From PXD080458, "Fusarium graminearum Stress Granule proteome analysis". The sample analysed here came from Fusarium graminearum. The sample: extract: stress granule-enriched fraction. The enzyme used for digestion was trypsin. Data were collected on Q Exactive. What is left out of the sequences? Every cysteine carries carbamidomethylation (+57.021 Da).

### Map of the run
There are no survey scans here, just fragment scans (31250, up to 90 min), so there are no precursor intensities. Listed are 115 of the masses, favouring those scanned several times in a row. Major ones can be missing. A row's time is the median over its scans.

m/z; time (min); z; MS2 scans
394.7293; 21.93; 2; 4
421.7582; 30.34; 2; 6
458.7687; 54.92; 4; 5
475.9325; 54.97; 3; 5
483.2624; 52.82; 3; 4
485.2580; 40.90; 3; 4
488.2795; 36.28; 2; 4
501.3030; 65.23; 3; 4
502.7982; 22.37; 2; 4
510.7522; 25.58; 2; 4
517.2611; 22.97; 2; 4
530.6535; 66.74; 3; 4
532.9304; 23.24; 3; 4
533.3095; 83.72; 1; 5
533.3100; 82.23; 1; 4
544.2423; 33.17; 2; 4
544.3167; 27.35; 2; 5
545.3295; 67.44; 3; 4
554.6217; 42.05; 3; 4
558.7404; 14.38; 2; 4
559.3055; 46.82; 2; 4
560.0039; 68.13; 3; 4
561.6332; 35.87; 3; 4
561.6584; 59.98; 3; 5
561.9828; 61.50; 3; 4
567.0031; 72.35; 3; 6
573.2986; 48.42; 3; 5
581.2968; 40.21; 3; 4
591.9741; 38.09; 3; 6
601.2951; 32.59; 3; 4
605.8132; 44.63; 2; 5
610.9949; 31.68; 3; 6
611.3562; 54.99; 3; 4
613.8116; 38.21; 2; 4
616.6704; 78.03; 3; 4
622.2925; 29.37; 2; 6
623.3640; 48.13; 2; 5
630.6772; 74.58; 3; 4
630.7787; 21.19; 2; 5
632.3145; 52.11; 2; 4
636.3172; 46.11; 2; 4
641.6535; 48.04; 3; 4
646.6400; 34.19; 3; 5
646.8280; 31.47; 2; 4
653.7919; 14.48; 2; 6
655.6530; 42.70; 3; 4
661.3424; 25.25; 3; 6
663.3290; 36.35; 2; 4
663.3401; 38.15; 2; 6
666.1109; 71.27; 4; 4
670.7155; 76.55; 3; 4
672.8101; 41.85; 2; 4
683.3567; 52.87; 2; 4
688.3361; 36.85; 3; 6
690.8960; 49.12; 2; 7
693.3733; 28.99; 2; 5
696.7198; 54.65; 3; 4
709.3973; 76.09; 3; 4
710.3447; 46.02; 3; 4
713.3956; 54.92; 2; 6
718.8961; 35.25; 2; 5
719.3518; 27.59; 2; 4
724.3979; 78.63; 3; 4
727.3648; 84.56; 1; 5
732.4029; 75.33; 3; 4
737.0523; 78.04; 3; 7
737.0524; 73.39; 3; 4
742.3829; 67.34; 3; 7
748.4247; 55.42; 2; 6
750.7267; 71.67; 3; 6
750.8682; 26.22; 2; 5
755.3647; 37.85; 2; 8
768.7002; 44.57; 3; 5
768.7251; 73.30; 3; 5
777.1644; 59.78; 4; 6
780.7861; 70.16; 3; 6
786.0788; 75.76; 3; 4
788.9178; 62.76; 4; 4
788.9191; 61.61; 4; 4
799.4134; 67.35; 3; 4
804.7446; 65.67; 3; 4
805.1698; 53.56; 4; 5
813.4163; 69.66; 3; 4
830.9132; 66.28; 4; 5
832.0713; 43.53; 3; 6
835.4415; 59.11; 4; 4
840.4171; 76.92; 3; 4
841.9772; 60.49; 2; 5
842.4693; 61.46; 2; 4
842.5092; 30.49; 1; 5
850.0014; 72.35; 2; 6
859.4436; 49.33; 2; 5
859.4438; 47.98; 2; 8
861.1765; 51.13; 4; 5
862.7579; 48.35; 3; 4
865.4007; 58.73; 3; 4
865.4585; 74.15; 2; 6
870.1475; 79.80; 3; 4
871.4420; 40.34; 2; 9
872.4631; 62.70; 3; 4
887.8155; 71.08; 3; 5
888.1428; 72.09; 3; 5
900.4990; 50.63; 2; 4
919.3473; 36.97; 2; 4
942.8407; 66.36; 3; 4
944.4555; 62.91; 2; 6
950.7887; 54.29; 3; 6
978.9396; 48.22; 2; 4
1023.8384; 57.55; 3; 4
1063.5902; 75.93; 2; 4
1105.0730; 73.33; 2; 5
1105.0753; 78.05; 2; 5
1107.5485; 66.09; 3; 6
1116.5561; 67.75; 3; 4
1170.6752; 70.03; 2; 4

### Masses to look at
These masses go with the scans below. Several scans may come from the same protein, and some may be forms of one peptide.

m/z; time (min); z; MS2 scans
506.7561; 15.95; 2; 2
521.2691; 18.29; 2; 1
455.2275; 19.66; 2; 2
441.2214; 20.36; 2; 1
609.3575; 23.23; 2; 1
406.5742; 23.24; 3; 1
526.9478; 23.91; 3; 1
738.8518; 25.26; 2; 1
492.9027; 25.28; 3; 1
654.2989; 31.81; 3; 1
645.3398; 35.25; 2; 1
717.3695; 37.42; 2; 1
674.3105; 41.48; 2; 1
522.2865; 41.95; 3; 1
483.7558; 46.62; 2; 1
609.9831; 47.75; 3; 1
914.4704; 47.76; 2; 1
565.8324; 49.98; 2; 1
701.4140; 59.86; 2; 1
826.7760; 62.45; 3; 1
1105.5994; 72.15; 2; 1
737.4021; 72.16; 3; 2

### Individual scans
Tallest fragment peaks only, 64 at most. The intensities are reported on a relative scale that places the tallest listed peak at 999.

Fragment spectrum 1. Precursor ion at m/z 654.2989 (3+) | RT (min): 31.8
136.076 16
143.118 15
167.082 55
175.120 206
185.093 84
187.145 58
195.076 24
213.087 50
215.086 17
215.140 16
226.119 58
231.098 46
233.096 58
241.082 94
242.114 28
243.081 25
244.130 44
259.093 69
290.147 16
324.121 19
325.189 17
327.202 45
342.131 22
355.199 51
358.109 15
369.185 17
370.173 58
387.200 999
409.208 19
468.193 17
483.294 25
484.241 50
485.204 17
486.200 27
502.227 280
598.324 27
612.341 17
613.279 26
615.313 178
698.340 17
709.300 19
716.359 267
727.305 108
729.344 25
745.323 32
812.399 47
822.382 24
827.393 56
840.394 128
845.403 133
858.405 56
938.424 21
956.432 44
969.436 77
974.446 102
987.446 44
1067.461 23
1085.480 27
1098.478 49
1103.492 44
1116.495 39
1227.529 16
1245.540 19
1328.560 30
Candidate: EMDKPSGIEEETIDPDR, probability 0.99
Source protein: Nucleoporin Nup54 alpha-helical domain-containing protein (FUG_LOCUS187944, A0A2H3FTC9, Gibberella zeae)
Assigned peaks: 167.082 int PS-H2O, 175.120 y1, 185.093 int PS, 187.145 int TI-CO, 213.087 int DP, 215.140 int TI, 231.098 int ET, 233.096 a2, 241.082 int EE-H2O, 242.114 int PSG, 243.081 b2-H2O, 244.130 int DK, 259.093 int EE, 290.147 y2, 355.199 int PSGI, 358.109 b3-H2O, 370.173 y3-NH3, 387.200 y3, 484.241 int PSGIE, 485.204 y4-NH3, 486.200 b4-H2O, 502.227 y4, 615.313 y5, 716.359 y6, 727.305 b7-H2O, 729.344 y13++, 745.323 b7, 827.393 y7-H2O, 840.394 b8-H2O, 845.403 y7, 858.405 b8, 956.432 y8-H2O, 969.436 b9-H2O, 974.446 y8, 987.446 b9, 1085.480 y9-H2O, 1098.478 b10-H2O, 1103.492 y9, 1116.495 b10, 1227.529 b11-H2O, 1245.540 b11, 1328.560 b12-H2O

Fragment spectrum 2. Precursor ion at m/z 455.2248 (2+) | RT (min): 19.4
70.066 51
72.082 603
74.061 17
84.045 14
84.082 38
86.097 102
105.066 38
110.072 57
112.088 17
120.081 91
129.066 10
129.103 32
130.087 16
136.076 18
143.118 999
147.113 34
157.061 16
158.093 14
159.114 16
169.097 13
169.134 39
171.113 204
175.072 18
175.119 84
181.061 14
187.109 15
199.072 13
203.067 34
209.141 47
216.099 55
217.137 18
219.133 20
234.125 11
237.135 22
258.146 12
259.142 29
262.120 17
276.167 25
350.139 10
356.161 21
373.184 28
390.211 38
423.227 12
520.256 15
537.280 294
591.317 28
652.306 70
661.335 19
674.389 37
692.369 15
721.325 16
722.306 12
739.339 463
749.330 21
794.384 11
Candidate: AVSDFNTR, probability 0.99
Source protein: Nucleoporin Nup54 alpha-helical domain-containing protein (FUG_LOCUS187944, A0A2H3FTC9, Gibberella zeae)
Assigned peaks: 72.082 imm(V), 74.061 imm(T), 112.088 imm(R-NH3), 120.081 imm(F), 143.118 a2, 158.093 y1-NH3, 159.114 int VS-CO, 169.097 int VS-H2O, 171.113 b2, 175.072 int SD-CO, 175.119 y1, 187.109 int VS, 203.067 int SD, 216.099 int NT, 234.125 int FN-CO, 258.146 b3, 259.142 y2-NH3, 262.120 int FN, 276.167 y2, 373.184 y3-NH3, 390.211 y3, 520.256 y4-NH3, 537.280 y4, 652.306 y5, 721.325 y6-H2O, 722.306 y6-NH3, 739.339 y6

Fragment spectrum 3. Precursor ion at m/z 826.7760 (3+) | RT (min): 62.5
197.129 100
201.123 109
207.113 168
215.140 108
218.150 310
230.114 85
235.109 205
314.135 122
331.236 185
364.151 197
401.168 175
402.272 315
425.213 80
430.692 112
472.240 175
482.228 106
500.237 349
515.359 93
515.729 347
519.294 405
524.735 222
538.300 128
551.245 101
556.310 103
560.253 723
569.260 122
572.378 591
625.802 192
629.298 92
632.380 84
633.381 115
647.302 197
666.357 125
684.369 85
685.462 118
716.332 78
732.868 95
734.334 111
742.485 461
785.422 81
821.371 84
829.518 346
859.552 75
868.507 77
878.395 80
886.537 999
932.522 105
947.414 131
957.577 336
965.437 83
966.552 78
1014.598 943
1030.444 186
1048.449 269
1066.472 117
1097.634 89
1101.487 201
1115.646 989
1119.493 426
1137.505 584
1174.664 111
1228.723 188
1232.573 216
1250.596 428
Candidate: SPTDVFSSGSTALITGAGSGIGLAIAK, probability 0.98
Source protein: Uncharacterized protein (FUG_LOCUS211616, A0A2H3GRB1, Gibberella zeae)
Assigned peaks: 197.129 int IT-H2O, 201.123 y2-NH3, 207.113 int FS-CO, 215.140 int IT, 218.150 y2, 230.114 int TGA, 235.109 int FS, 314.135 int PTD, 331.236 y3, 401.168 b4, 402.272 y4, 472.240 a5, 482.228 b5-H2O, 500.237 b5, 515.359 y5, 572.378 y6, 629.298 b6-H2O, 647.302 b6, 685.462 y7, 716.332 b7-H2O, 734.334 b7, 742.485 y8, 821.371 b8, 829.518 y9, 878.395 b9, 886.537 y10, 947.414 b10-H2O, 957.577 y11, 1014.598 y12, 1066.472 b11, 1097.634 y13-H2O, 1115.646 y13, 1119.493 b12-H2O, 1137.505 b12, 1228.723 y14, 1232.573 b13-H2O, 1250.596 b13

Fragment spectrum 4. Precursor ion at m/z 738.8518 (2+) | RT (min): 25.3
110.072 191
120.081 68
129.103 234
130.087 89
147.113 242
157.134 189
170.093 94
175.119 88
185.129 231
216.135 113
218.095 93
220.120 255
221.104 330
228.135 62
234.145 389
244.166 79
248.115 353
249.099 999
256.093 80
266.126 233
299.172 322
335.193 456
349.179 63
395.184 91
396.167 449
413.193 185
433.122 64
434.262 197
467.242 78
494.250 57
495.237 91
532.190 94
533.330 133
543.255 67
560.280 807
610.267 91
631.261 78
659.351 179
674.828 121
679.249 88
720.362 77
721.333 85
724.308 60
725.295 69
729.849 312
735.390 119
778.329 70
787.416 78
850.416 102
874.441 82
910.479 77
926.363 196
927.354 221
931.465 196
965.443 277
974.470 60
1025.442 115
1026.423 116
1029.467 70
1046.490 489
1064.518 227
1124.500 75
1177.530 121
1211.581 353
Candidate: QHFVDDSDVVTSK, probability 0.99
Source protein: Uncharacterized protein (FUG_LOCUS211616, A0A2H3GRB1, Gibberella zeae)
Assigned peaks: 110.072 imm(H), 120.081 imm(F), 129.103 y1-H2O, 130.087 y1-NH3, 147.113 y1, 216.135 y2-H2O, 234.145 y2, 248.115 b2-H2O, 249.099 b2-NH3, 266.126 b2, 335.193 y3, 395.184 b3-H2O, 396.167 b3-NH3, 413.193 b3, 433.122 int DDSD, 434.262 y4, 494.250 b4-H2O, 495.237 b4-NH3, 533.330 y5, 610.267 b5-NH3, 674.828 y12++, 724.308 b6-H2O, 725.295 b6-NH3, 729.849 prec-H2O++, 735.390 y7, 850.416 y8, 926.363 b8-H2O, 927.354 b8-NH3, 965.443 y9, 1025.442 b9-H2O, 1026.423 b9-NH3, 1064.518 y10, 1124.500 b10-H2O, 1211.581 y11

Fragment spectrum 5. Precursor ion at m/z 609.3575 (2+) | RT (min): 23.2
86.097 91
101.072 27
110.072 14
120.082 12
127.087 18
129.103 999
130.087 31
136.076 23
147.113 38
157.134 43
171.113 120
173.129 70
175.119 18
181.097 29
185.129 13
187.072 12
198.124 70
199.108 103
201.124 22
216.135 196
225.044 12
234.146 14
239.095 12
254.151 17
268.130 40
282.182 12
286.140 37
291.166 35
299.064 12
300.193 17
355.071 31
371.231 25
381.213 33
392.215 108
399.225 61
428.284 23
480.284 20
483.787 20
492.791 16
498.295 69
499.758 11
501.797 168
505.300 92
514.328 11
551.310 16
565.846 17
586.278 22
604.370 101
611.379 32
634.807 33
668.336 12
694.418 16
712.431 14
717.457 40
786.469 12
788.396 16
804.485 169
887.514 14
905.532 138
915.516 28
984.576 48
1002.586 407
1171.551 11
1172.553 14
Candidate: SKPTSIVITGSK, probability 0.99
Source protein: Uncharacterized protein (FUG_LOCUS211616, A0A2H3GRB1, Gibberella zeae)
Assigned peaks: 86.097 imm(L/I), 129.103 y1-H2O, 130.087 y1-NH3, 147.113 y1, 173.129 int SI-CO, 198.124 b2-H2O, 199.108 b2-NH3, 201.124 int SI, 216.135 b2, 234.146 y2, 268.130 int PTS-H2O, 282.182 int SIV-H2O, 286.140 int PTS, 291.166 y3, 300.193 int SIV, 371.231 int VITG, 392.215 y4, 399.225 int PTSI, 483.787 b10-H2O++, 492.791 b10++, 498.295 int PTSIV, 501.797 y10++, 505.300 y5, 565.846 y11++, 604.370 y6, 611.379 int PTSIVI, 717.457 y7, 786.469 y8-H2O, 804.485 y8, 887.514 y9-H2O, 905.532 y9, 984.576 b10, 1002.586 y10

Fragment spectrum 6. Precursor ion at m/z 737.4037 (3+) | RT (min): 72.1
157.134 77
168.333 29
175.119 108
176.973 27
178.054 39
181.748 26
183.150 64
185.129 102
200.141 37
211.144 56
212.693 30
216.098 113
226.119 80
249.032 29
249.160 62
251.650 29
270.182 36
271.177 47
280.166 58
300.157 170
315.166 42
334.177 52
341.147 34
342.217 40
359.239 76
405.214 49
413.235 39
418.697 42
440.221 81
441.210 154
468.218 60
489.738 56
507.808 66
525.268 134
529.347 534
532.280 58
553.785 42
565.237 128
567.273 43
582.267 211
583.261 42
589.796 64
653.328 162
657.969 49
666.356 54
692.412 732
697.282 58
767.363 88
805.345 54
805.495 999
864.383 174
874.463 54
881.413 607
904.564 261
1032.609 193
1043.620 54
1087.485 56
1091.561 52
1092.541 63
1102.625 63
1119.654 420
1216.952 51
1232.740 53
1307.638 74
Candidate: LADPQGANNPLSQVLYGLALR, probability 0.99
Source protein: Protein DSF2 (FUG_LOCUS145540, A0A2H3FSJ6, Gibberella zeae)
Assigned peaks: 157.134 a2, 175.119 y1, 183.150 int PL-CO, 185.129 b2, 211.144 int PL, 216.098 int SQ, 226.119 int PQ, 271.177 y2-NH3, 300.157 b3, 315.166 int SQV, 334.177 int LYG, 341.147 int DPQ, 342.217 y3-NH3, 359.239 y3, 405.214 int YGLA, 468.218 int PQGAN, 525.268 b5, 529.347 y5, 582.267 int PQGANN, 653.328 b7, 692.412 y6, 767.363 b8, 805.495 y7, 864.383 b9-NH3, 881.413 b9, 904.564 y8, 1091.561 b11, 1102.625 y10-NH3, 1119.654 y10, 1232.740 y11

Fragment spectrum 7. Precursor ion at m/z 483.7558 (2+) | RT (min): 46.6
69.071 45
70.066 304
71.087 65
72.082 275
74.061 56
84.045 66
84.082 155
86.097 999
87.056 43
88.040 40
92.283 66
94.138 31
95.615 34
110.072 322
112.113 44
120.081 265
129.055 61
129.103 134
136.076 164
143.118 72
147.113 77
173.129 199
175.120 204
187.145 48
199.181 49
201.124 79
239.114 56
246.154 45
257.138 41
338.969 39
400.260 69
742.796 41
Candidate: unassigned

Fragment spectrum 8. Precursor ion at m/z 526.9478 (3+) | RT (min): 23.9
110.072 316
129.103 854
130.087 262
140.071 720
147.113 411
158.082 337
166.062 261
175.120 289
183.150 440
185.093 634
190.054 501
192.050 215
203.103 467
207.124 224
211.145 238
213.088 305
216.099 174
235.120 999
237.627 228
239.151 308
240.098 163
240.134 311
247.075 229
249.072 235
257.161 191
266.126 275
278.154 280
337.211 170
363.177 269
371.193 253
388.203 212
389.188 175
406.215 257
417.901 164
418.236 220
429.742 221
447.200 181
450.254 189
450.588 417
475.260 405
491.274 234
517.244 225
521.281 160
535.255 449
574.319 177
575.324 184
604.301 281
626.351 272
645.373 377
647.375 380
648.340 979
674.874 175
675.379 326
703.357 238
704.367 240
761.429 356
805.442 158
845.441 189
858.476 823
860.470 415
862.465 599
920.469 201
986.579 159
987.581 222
Candidate: ETPHQKPILEQMK, probability 0.99
Source protein: Nucleoporin Nup54 alpha-helical domain-containing protein (FUG_LOCUS187944, A0A2H3FTC9, Gibberella zeae)
Assigned peaks: 110.072 imm(H), 129.103 y1-H2O, 130.087 y1-NH3, 147.113 y1, 203.103 a2, 213.088 b2-H2O, 278.154 y2, 363.177 int PHQ, 371.193 int LEQ, 388.203 y3-H2O, 389.188 y3-NH3, 406.215 y3, 417.901 y10+++, 418.236 y10+++ M+1, 429.742 y7++, 447.200 b4-H2O, 450.254 y11+++, 491.274 int PHQK, 517.244 y4-H2O, 535.255 y4, 626.351 y10++, 648.340 y5, 674.874 y11++, 703.357 b6-H2O, 761.429 y6, 858.476 y7, 986.579 y8

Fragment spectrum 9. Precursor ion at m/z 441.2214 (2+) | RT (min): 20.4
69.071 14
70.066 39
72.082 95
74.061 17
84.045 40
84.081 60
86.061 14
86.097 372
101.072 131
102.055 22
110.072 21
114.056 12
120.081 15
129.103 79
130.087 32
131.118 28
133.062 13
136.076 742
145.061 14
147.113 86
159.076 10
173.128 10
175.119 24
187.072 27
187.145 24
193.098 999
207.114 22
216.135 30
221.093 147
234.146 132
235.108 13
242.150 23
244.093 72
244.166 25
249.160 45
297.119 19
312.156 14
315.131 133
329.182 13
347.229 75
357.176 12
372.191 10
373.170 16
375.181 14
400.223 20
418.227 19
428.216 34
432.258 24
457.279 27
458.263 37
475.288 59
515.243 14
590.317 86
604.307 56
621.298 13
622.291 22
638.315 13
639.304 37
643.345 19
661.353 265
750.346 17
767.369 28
Candidate: GYADQLSK, probability 0.99
Source protein: Nucleoporin Nup54 alpha-helical domain-containing protein (FUG_LOCUS187944, A0A2H3FTC9, Gibberella zeae)
Assigned peaks: 84.045 imm(Q-NH3), 84.081 imm(K-NH3), 86.097 imm(L/I), 101.072 imm(Q), 129.103 y1-H2O, 130.087 y1-NH3, 136.076 imm(Y), 147.113 y1, 159.076 int AD-CO, 187.072 int AD, 193.098 a2, 207.114 int YA-CO, 216.135 y2-H2O, 221.093 b2, 234.146 y2, 235.108 int YA, 242.150 int QL, 244.093 int DQ, 315.131 int ADQ, 329.182 int QLS, 347.229 y3, 357.176 int DQL, 428.216 int ADQL, 457.279 y4-H2O, 458.263 y4-NH3, 475.288 y4, 590.317 y5, 643.345 y6-H2O, 661.353 y6

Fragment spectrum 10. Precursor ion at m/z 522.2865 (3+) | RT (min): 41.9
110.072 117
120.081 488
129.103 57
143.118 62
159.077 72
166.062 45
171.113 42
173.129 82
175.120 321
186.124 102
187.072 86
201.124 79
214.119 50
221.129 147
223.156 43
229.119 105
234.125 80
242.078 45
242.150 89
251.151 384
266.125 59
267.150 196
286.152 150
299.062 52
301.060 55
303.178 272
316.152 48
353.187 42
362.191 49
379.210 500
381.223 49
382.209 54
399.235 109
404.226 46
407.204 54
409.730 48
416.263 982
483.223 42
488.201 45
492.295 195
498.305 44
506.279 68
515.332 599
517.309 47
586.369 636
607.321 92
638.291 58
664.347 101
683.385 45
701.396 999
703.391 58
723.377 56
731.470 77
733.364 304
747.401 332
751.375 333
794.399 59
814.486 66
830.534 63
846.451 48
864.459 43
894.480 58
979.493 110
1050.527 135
Candidate: LHQIN(deam)GSLDAVLQR, probability 0.99
Source protein: Nucleoporin Nup54 alpha-helical domain-containing protein (FUG_LOCUS187944, A0A2H3FTC9, Gibberella zeae)
Assigned peaks: 110.072 imm(H), 143.118 int AV-CO, 159.077 int DA-CO, 171.113 int AV, 173.129 int SL-CO, 175.120 y1, 187.072 int DA, 201.124 int SL, 223.156 a2, 229.119 int IN(deam), 242.150 int QI, 251.151 b2, 266.125 int HQ, 286.152 y2-NH3, 303.178 y2, 316.152 int SLD, 379.210 b3, 399.235 y3-NH3, 416.263 y3, 492.295 b4, 498.305 y4-NH3, 515.332 y4, 586.369 y5, 607.321 b5, 664.347 b6, 683.385 y6-H2O, 701.396 y6, 723.377 a7, 733.364 b7-H2O, 751.375 b7, 814.486 y7, 846.451 b8-H2O, 864.459 b8, 979.493 b9, 1050.527 b10

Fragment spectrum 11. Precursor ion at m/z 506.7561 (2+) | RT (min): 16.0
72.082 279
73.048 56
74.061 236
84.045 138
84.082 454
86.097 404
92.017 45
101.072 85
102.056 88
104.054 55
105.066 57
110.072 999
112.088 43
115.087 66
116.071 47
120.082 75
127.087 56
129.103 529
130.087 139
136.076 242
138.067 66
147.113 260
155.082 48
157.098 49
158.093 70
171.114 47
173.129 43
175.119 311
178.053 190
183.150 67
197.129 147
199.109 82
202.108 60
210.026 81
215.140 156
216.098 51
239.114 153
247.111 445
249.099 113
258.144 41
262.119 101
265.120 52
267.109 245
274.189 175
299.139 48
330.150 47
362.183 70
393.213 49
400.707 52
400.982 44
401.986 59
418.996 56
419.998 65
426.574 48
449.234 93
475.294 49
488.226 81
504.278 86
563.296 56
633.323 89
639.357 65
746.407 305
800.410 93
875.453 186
Candidate: HELETEVR, probability 0.99
Source protein: Nucleoporin Nup54 alpha-helical domain-containing protein (FUG_LOCUS187944, A0A2H3FTC9, Gibberella zeae)
Assigned peaks: 72.082 imm(V), 74.061 imm(T), 84.045 imm(E-H2O), 86.097 imm(L/I), 102.056 imm(E), 110.072 imm(H), 112.088 imm(R-NH3), 158.093 y1-NH3, 175.119 y1, 239.114 a2, 249.099 b2-H2O, 267.109 b2, 274.189 y2, 362.183 b3-H2O, 504.278 y4, 633.323 y5, 746.407 y6, 875.453 y7

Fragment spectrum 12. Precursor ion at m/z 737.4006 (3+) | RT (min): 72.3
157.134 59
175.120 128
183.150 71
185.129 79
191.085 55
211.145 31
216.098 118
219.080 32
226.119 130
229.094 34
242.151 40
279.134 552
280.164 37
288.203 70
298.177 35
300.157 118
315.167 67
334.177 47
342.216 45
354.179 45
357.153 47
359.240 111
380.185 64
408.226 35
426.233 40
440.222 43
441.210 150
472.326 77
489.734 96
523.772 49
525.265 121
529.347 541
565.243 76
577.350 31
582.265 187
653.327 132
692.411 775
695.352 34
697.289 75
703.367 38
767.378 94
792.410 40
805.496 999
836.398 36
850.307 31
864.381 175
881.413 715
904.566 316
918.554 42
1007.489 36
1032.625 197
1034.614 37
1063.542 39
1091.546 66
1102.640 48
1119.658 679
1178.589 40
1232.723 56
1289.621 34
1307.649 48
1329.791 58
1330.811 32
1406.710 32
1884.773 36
The same precursor as scan 6 and at about the same time. Recurring here: that scan's b11, y1, y3, y5, y6, y7, y8 and y10.
Candidate: LADPQGANNPLSQVLYGLALR, probability 0.99
Source protein: Protein DSF2 (FUG_LOCUS145540, A0A2H3FSJ6, Gibberella zeae)
Assigned peaks: 157.134 a2, 175.120 y1, 183.150 int PL-CO, 185.129 b2, 211.145 int PL, 216.098 int SQ, 226.119 int PQ, 229.094 int NN, 242.151 int GLA, 280.164 int PLS-H2O, 288.203 y2, 298.177 int PLS, 300.157 b3, 315.167 int SQV, 334.177 int LYG, 342.216 y3-NH3, 354.179 int PQGA, 357.153 int GANN, 359.240 y3, 426.233 int PLSQ, 472.326 y4, 525.265 b5, 529.347 y5, 582.265 int PQGANN, 653.327 b7, 692.411 y6, 767.378 b8, 805.496 y7, 864.381 b9-NH3, 881.413 b9, 904.566 y8, 1032.625 y9, 1091.546 b11, 1102.640 y10-NH3, 1119.658 y10, 1178.589 b12, 1289.621 b13-NH3, 1329.791 y12

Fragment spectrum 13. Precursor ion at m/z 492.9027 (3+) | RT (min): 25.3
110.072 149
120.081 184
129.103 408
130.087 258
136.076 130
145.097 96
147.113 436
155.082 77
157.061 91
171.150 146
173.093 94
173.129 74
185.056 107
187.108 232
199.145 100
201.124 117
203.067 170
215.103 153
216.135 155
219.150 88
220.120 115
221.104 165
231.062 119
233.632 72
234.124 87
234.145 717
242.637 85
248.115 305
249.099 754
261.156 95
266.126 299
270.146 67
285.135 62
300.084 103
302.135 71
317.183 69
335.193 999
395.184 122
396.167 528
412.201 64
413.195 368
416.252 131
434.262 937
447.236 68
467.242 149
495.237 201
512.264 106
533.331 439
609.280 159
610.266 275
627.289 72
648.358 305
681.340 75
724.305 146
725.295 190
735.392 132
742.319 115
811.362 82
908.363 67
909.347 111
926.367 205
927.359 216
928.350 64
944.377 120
The same neutral mass as scan 4, at another charge and at about the same time. The peaks in common include that scan's b2, b3, y1, y2, y3, y4, y5 and y7.
Candidate: QHFVDDSDVVTSK, probability 0.99
Source protein: Uncharacterized protein (FUG_LOCUS211616, A0A2H3GRB1, Gibberella zeae)
Assigned peaks: 110.072 imm(H), 120.081 imm(F), 129.103 y1-H2O, 130.087 y1-NH3, 147.113 y1, 171.150 int VV-CO, 173.129 int VT-CO, 185.056 int DS-H2O, 187.108 int VD-CO, 199.145 int VV, 201.124 int VT, 203.067 int DS, 215.103 int VD, 216.135 y2-H2O, 231.062 int DD, 234.145 y2, 248.115 b2-H2O, 249.099 b2-NH3, 266.126 b2, 285.135 int HF, 302.135 int SDV, 317.183 y3-H2O, 335.193 y3, 395.184 b3-H2O, 396.167 b3-NH3, 413.195 b3, 416.252 y4-H2O, 434.262 y4, 495.237 b4-NH3, 512.264 b4, 533.331 y5, 609.280 b5-H2O, 610.266 b5-NH3, 627.289 b5, 648.358 y6, 724.305 b6-H2O, 725.295 b6-NH3, 735.392 y7, 742.319 b6, 926.367 b8-H2O, 927.359 b8-NH3, 944.377 b8

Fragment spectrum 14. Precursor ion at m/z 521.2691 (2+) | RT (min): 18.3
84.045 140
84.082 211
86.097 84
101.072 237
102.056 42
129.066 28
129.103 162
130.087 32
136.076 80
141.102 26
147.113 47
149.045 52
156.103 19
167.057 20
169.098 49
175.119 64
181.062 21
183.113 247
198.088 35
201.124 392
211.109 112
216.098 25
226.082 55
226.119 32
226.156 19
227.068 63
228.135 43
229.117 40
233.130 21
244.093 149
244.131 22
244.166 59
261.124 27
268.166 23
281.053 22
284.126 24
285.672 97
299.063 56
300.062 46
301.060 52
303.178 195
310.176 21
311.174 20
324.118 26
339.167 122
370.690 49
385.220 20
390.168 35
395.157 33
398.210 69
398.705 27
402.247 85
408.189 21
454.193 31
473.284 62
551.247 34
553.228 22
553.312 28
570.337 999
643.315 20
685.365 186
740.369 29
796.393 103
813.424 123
Candidate: EVQDPAVGAR, probability 0.99
Source protein: Nucleoporin Nup54 alpha-helical domain-containing protein (FUG_LOCUS187944, A0A2H3FTC9, Gibberella zeae)
Assigned peaks: 84.045 imm(E-H2O), 101.072 imm(Q), 102.056 a1, 129.066 int GA, 141.102 int PA-CO, 169.098 int PA, 175.119 y1, 201.124 a2, 211.109 b2-H2O, 216.098 int QD-CO, 228.135 int VQ, 229.117 b2, 244.093 int QD, 268.166 int PAV, 284.126 int DPA, 285.672 y6++, 303.178 y3, 339.167 b3-H2O, 385.220 y4-NH3, 398.210 y8-H2O++, 398.705 y8-NH3++, 402.247 y4, 454.193 b4-H2O, 473.284 y5, 551.247 b5-H2O, 553.312 y6-NH3, 570.337 y6, 685.365 y7, 796.393 b8, 813.424 y8

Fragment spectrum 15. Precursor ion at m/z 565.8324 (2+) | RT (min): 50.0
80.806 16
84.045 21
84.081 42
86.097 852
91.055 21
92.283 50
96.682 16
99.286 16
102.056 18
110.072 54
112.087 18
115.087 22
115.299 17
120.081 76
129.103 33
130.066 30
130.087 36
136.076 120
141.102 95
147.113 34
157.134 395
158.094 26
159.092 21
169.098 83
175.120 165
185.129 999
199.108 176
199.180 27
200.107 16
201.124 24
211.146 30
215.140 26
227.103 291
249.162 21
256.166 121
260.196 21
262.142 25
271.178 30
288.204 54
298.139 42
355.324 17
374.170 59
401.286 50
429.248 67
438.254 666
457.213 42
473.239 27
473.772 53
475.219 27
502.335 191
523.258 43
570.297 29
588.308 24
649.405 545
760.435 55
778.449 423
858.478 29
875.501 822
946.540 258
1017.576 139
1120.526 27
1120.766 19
Candidate: LAAPEFTIIR, probability 0.99
Source protein: Protein DSF2 (FUG_LOCUS145540, A0A2H3FSJ6, Gibberella zeae)
Assigned peaks: 84.045 imm(E-H2O), 86.097 imm(L/I), 102.056 imm(E), 112.087 imm(R-NH3), 120.081 imm(F), 141.102 int AP-CO, 157.134 a2, 158.094 y1-NH3, 169.098 int AP, 175.120 y1, 185.129 b2, 199.108 int PE-CO, 215.140 int TI, 227.103 int PE, 256.166 b3, 271.178 y2-NH3, 288.204 y2, 298.139 int APE, 374.170 int PEF, 401.286 y3, 429.248 y7-H2O++, 438.254 y7++, 473.772 y8++, 475.219 int PEFT, 502.335 y4, 588.308 int PEFTI, 649.405 y5, 760.435 y6-H2O, 778.449 y6, 858.478 y7-NH3, 875.501 y7, 946.540 y8, 1017.576 y9

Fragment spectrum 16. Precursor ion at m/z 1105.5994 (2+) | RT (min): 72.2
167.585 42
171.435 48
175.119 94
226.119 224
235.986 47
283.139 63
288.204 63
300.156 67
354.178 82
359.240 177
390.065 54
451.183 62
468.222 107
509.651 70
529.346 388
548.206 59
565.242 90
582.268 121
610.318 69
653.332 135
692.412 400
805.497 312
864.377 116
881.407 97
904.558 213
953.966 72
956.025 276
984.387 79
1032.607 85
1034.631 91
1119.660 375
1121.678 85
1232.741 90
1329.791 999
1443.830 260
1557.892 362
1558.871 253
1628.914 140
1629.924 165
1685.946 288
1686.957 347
The same neutral mass as scan 12, in a different charge state and at about the same time. Shared peaks include scan 12's y3, y5, y6, y7, y8, y9, y10 and y12.
Candidate: LADPQGANNPLSQVLYGLALR, probability 0.99
Source protein: Protein DSF2 (FUG_LOCUS145540, A0A2H3FSJ6, Gibberella zeae)
Assigned peaks: 175.119 y1, 226.119 int PQ, 283.139 int PQG, 288.204 y2, 300.156 b3, 354.178 int PQGA, 359.240 y3, 468.222 int PQGAN, 529.346 y5, 653.332 b7, 692.412 y6, 805.497 y7, 864.377 b9-NH3, 881.407 b9, 904.558 y8, 956.025 y18++, 1032.607 y9, 1119.660 y10, 1232.741 y11, 1329.791 y12, 1443.830 y13, 1557.892 y14, 1628.914 y15, 1629.924 y15 M+1, 1685.946 y16, 1686.957 y16 M+1

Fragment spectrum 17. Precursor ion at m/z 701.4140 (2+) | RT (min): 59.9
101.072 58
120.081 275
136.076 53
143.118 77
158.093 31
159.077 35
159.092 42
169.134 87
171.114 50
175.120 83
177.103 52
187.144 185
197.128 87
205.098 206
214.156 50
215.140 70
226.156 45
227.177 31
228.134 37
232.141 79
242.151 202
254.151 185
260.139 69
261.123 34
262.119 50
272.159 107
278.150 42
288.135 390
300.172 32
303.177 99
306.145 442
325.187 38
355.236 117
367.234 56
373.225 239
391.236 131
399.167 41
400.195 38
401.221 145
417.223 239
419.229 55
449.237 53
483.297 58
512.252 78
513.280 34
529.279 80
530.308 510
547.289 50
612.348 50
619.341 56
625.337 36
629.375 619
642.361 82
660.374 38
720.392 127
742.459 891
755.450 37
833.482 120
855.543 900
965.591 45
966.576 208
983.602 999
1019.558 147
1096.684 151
Candidate: FGTIQLLVLNAGR, probability 0.99
Source protein: Uncharacterized protein (FUG_LOCUS211616, A0A2H3GRB1, Gibberella zeae)
Assigned peaks: 101.072 imm(Q), 120.081 imm(F), 158.093 y1-NH3, 159.077 int GT, 175.120 y1, 177.103 a2, 187.144 int TI-CO, 197.128 int TI-H2O, 205.098 b2, 214.156 int IQ-CO, 215.140 int TI, 227.177 int LL, 228.134 int LN, 232.141 y2, 242.151 int IQ, 278.150 a3, 288.135 b3-H2O, 303.177 y3, 306.145 b3, 355.236 int IQL, 391.236 a4, 400.195 y4-NH3, 401.221 b4-H2O, 417.223 y4, 419.229 b4, 513.280 y5-NH3, 529.279 b5-H2O, 530.308 y5, 547.289 b5, 612.348 y6-NH3, 629.375 y6, 642.361 b6-H2O, 660.374 b6, 742.459 y7, 755.450 b7-H2O, 855.543 y8, 966.576 y9-NH3, 983.602 y9, 1096.684 y10
Another precursor seems to contribute: GLTIWLTGLSASGK [z=2] - 171.114 b2, 272.159 b3, 449.237 y5, 619.341 y7, 720.392 y8, 1019.558 y10

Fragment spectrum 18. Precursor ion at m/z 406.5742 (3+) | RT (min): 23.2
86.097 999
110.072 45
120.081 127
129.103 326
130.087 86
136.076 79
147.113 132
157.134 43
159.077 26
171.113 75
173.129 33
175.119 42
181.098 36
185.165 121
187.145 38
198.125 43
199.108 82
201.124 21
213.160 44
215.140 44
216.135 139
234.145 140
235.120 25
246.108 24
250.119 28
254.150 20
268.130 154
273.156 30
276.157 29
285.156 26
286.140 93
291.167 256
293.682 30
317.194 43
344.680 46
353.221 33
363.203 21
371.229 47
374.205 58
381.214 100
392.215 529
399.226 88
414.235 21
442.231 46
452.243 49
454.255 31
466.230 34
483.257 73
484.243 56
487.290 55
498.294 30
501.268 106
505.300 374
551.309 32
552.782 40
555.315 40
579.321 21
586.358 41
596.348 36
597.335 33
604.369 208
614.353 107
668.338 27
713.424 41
Same neutral mass as scan 5, in a different charge state and at about the same time. Shared peaks include scan 5's b2, y1, y2, y3, y4, y5 and y6.
Candidate: SKPTSIVITGSK, probability 0.99
Source protein: Uncharacterized protein (FUG_LOCUS211616, A0A2H3GRB1, Gibberella zeae)
Assigned peaks: 86.097 imm(L/I), 129.103 y1-H2O, 130.087 y1-NH3, 147.113 y1, 159.077 int TG, 173.129 int SI-CO, 185.165 int IV-CO, 187.145 int IT-CO, 198.125 b2-H2O, 199.108 b2-NH3, 201.124 int SI, 213.160 int IV, 215.140 int IT, 216.135 b2, 234.145 y2, 246.108 int TGS, 268.130 int PTS-H2O, 273.156 y3-H2O, 286.140 int PTS, 291.167 y3, 293.682 y6-H2O++, 371.229 int VITG, 374.205 y4-H2O, 392.215 y4, 399.226 int PTSI, 414.235 b4, 483.257 b5-H2O, 484.243 b5-NH3, 487.290 y5-H2O, 498.294 int PTSIV, 501.268 b5, 505.300 y5, 586.358 y6-H2O, 596.348 b6-H2O, 604.369 y6, 614.353 b6, 713.424 b7

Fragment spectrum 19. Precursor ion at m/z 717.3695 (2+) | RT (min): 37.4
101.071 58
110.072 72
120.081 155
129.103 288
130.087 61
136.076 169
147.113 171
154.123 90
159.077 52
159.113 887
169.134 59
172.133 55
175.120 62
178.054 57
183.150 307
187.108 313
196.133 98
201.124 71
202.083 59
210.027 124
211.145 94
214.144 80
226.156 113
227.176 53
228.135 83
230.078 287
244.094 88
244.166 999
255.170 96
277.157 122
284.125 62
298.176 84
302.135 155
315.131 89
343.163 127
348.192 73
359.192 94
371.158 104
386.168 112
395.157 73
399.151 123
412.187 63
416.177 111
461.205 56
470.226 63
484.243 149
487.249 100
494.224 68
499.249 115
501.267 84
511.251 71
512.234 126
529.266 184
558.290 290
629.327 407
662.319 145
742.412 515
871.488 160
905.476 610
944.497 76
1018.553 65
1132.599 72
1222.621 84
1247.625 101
Candidate: SVDNLYLAAQDPK, probability 0.99
Source protein: Protein DSF2 (FUG_LOCUS145540, A0A2H3FSJ6, Gibberella zeae)
Assigned peaks: 101.071 imm(Q), 129.103 y1-H2O, 130.087 y1-NH3, 136.076 imm(Y), 147.113 y1, 159.113 a2, 187.108 b2, 202.083 int DN-CO, 226.156 y2-H2O, 228.135 int NL, 230.078 int DN, 244.094 int QD, 244.166 y2, 277.157 int LY, 284.125 b3-H2O, 302.135 b3, 315.131 int AQD, 343.163 int DNL, 348.192 int YLA, 359.192 y3, 386.168 int AAQD, 399.151 b4-NH3, 412.187 int AQDP, 416.177 b4, 470.226 y4-NH3, 487.249 y4, 501.267 y9-NH3++, 511.251 b5-H2O, 512.234 b5-NH3, 529.266 b5, 558.290 y5, 629.327 y6, 742.412 y7, 905.476 y8, 1018.553 y9, 1132.599 y10, 1247.625 y11

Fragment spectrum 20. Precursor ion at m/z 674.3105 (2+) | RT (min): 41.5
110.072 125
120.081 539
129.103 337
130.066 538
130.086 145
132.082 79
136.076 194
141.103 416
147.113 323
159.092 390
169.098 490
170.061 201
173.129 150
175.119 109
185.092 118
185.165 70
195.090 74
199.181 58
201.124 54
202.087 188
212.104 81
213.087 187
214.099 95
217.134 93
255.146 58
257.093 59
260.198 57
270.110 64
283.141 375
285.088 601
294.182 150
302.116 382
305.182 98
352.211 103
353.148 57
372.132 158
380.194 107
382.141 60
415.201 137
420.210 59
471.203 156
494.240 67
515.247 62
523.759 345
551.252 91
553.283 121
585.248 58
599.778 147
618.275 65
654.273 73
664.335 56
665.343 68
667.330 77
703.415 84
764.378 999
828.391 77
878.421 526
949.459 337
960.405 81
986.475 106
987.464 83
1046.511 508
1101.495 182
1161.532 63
Candidate: WDPANPNCVFK, probability 0.99
Source protein: Nucleoporin Nup54 alpha-helical domain-containing protein (FUG_LOCUS187944, A0A2H3FTC9, Gibberella zeae)
Assigned peaks: 120.081 imm(F), 129.103 y1-H2O, 130.086 y1-NH3, 141.103 int PA-CO, 147.113 y1, 159.092 imm(W), 169.098 int PA, 185.092 int DP-CO, 212.104 int NP, 213.087 int DP, 283.141 int PAN, 294.182 y2, 302.116 b2, 372.132 int PNC, 380.194 int PANP, 471.203 int PNCV, 494.240 int PANPN, 515.247 y9-NH3++, 523.759 y9++, 553.283 y4, 618.275 int PNCVF, 667.330 y5, 764.378 y6, 878.421 y7, 949.459 y8, 1046.511 y9, 1161.532 y10
Another precursor seems to contribute: FPDGTYIMDSAK [z=2] - 305.182 y3, 420.210 y4, 551.252 y5, 664.335 y6

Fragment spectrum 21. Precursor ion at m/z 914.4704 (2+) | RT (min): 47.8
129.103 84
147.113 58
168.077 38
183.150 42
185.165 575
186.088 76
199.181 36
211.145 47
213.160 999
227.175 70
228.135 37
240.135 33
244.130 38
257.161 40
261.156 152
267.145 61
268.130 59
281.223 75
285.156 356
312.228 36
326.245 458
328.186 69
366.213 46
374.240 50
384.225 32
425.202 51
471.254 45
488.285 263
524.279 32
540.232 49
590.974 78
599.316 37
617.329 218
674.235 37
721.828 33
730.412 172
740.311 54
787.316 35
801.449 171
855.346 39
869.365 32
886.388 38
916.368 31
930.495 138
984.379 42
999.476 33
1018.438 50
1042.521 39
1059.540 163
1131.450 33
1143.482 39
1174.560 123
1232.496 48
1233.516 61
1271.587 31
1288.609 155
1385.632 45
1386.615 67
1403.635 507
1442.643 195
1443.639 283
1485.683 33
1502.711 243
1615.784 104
Candidate: VLLVDNDEEALENLNK, probability 0.99
Source protein: Uncharacterized protein (FUG_LOCUS211616, A0A2H3GRB1, Gibberella zeae)
Assigned peaks: 129.103 y1-H2O, 147.113 y1, 185.165 a2, 199.181 int LL-CO, 213.160 b2, 227.175 int LL, 228.135 int NL, 244.130 y2-NH3, 261.156 y2, 326.245 b3, 328.186 int LVD, 374.240 y3, 471.254 y4-NH3, 488.285 y4, 599.316 y5-H2O, 617.329 y5, 730.412 y6, 801.449 y7, 930.495 y8, 1042.521 y9-NH3, 1059.540 y9, 1174.560 y10, 1271.587 y11-NH3, 1288.609 y11, 1385.632 y12-H2O, 1386.615 y12-NH3, 1403.635 y12, 1485.683 y13-NH3, 1502.711 y13, 1615.784 y14

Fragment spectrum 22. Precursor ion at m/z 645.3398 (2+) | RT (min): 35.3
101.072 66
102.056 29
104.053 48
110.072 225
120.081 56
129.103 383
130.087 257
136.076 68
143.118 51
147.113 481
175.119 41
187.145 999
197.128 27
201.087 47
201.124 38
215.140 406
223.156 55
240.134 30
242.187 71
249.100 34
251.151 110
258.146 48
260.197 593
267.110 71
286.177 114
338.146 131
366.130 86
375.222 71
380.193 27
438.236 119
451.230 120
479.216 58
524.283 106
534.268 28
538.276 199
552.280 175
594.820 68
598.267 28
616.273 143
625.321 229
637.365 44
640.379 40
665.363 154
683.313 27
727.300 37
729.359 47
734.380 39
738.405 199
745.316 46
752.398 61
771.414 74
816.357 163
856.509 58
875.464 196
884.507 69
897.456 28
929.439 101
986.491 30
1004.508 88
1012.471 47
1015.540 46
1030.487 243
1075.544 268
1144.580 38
Candidate: TLAEHLSYDLK, probability 0.99
Source protein: Uncharacterized protein (FUG_LOCUS211616, A0A2H3GRB1, Gibberella zeae)
Assigned peaks: 102.056 imm(E), 110.072 imm(H), 129.103 y1-H2O, 130.087 y1-NH3, 136.076 imm(Y), 147.113 y1, 187.145 a2, 197.128 b2-H2O, 201.087 int AE, 201.124 int LS, 215.140 b2, 223.156 int HL-CO, 242.187 y2-H2O, 249.100 int EH-H2O, 251.151 int HL, 260.197 y2, 267.110 int EH, 286.177 b3, 338.146 int AEH, 366.130 int SYD, 375.222 y3, 380.193 int EHL, 438.236 y7++, 451.230 int LAEH, 479.216 int LSYD, 524.283 a5, 534.268 b5-H2O, 538.276 y9++, 552.280 b5, 594.820 y10++, 625.321 y5, 637.365 a6, 665.363 b6, 734.380 b7-H2O, 738.405 y6, 752.398 b7, 875.464 y7, 897.456 b8-H2O, 986.491 y8-H2O, 1004.508 y8, 1012.471 b9-H2O, 1030.487 b9, 1075.544 y9

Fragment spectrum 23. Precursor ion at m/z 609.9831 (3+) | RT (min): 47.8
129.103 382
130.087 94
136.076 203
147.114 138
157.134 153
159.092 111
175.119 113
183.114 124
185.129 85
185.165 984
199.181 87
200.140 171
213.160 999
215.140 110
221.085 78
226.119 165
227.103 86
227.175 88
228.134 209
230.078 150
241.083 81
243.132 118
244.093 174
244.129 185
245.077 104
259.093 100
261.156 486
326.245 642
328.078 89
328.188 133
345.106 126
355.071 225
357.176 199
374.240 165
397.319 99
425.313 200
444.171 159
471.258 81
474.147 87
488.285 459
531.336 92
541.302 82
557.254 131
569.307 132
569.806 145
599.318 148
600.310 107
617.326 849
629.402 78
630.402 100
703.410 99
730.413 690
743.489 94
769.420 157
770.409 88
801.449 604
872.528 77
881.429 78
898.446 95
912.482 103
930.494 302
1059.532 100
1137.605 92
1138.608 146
The same neutral mass as scan 21, in a different charge state and at about the same time. Recurring here: scan 21's y2, y3, y4, y5, y6, y7, y8 and y9.
Candidate: VLLVDNDEEALENLNK, probability 0.99
Source protein: Uncharacterized protein (FUG_LOCUS211616, A0A2H3GRB1, Gibberella zeae)
Assigned peaks: 129.103 y1-H2O, 130.087 y1-NH3, 147.114 y1, 157.134 int AL-CO, 185.129 int AL, 185.165 a2, 199.181 int LL-CO, 200.140 int NL-CO, 213.160 b2, 227.175 int LL, 228.134 int NL, 230.078 int DN, 241.083 int EE-H2O, 244.093 int EN, 244.129 y2-NH3, 245.077 int DE, 259.093 int EE, 261.156 y2, 326.245 b3, 328.188 int LVD, 345.106 int DND, 357.176 int LEN, 374.240 y3, 397.319 a4, 425.313 b4, 444.171 int VDND, 471.258 y4-NH3, 474.147 int DNDE, 488.285 y4, 599.318 y5-H2O, 617.326 y5, 730.413 y6, 769.420 b7, 801.449 y7, 881.429 b8-NH3, 898.446 b8, 912.482 y8-H2O, 930.494 y8, 1059.532 y9

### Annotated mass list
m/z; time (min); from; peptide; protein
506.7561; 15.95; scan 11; HELETEVR; Nucleoporin Nup54 alpha-helical domain-containing protein (A0A2H3FTC9)
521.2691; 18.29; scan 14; EVQDPAVGAR; Nucleoporin Nup54 alpha-helical domain-containing protein (A0A2H3FTC9)
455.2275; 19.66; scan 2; AVSDFNTR; Nucleoporin Nup54 alpha-helical domain-containing protein (A0A2H3FTC9)
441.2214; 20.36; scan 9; GYADQLSK; Nucleoporin Nup54 alpha-helical domain-containing protein (A0A2H3FTC9)
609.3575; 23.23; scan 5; SKPTSIVITGSK; Uncharacterized protein (A0A2H3GRB1)
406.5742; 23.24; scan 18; SKPTSIVITGSK; Uncharacterized protein (A0A2H3GRB1)
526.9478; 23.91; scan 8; ETPHQKPILEQMK; Nucleoporin Nup54 alpha-helical domain-containing protein (A0A2H3FTC9)
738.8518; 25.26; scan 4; QHFVDDSDVVTSK; Uncharacterized protein (A0A2H3GRB1)
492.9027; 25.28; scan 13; QHFVDDSDVVTSK; Uncharacterized protein (A0A2H3GRB1)
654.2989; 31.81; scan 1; EMDKPSGIEEETIDPDR; Nucleoporin Nup54 alpha-helical domain-containing protein (A0A2H3FTC9)
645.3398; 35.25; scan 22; TLAEHLSYDLK; Uncharacterized protein (A0A2H3GRB1)
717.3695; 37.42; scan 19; SVDNLYLAAQDPK; Protein DSF2 (A0A2H3FSJ6)
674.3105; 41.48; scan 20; WDPANPNCVFK; Nucleoporin Nup54 alpha-helical domain-containing protein (A0A2H3FTC9)
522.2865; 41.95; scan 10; LHQIN(deam)GSLDAVLQR; Nucleoporin Nup54 alpha-helical domain-containing protein (A0A2H3FTC9)
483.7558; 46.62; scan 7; not assigned; -
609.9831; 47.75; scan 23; VLLVDNDEEALENLNK; Uncharacterized protein (A0A2H3GRB1)
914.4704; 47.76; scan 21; VLLVDNDEEALENLNK; Uncharacterized protein (A0A2H3GRB1)
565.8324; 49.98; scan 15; LAAPEFTIIR; Protein DSF2 (A0A2H3FSJ6)
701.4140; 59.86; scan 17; FGTIQLLVLNAGR; Uncharacterized protein (A0A2H3GRB1)
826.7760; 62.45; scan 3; SPTDVFSSGSTALITGAGSGIGLAIAK; Uncharacterized protein (A0A2H3GRB1)
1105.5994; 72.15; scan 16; LADPQGANNPLSQVLYGLALR; Protein DSF2 (A0A2H3FSJ6)
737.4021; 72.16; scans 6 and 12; LADPQGANNPLSQVLYGLALR; Protein DSF2 (A0A2H3FSJ6)

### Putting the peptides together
- Scans 1, 2, 8, 9, 10, 11, 14 and 20: 8 peptides of Nucleoporin Nup54 alpha-helical domain-containing protein (FUG_LOCUS187944, A0A2H3FTC9, Gibberella zeae). These scans cover residues 75-87, 93-103, 162-191, 240-249 and 262-286 of its 327 residues.
- Scans 3, 4, 5, 13, 17, 18, 21, 22 and 23: 6 peptides of Uncharacterized protein (FUG_LOCUS211616, A0A2H3GRB1, Gibberella zeae). These scans cover residues 2-28, 37-65, 85-97, 137-148 and 169-179 of its 281 residues.
- Scans 6, 12, 15, 16 and 19: 3 peptides of Protein DSF2 (FUG_LOCUS145540, A0A2H3FSJ6, Gibberella zeae). These scans cover residues 27-36, 52-64 and 199-219 of its 358 residues.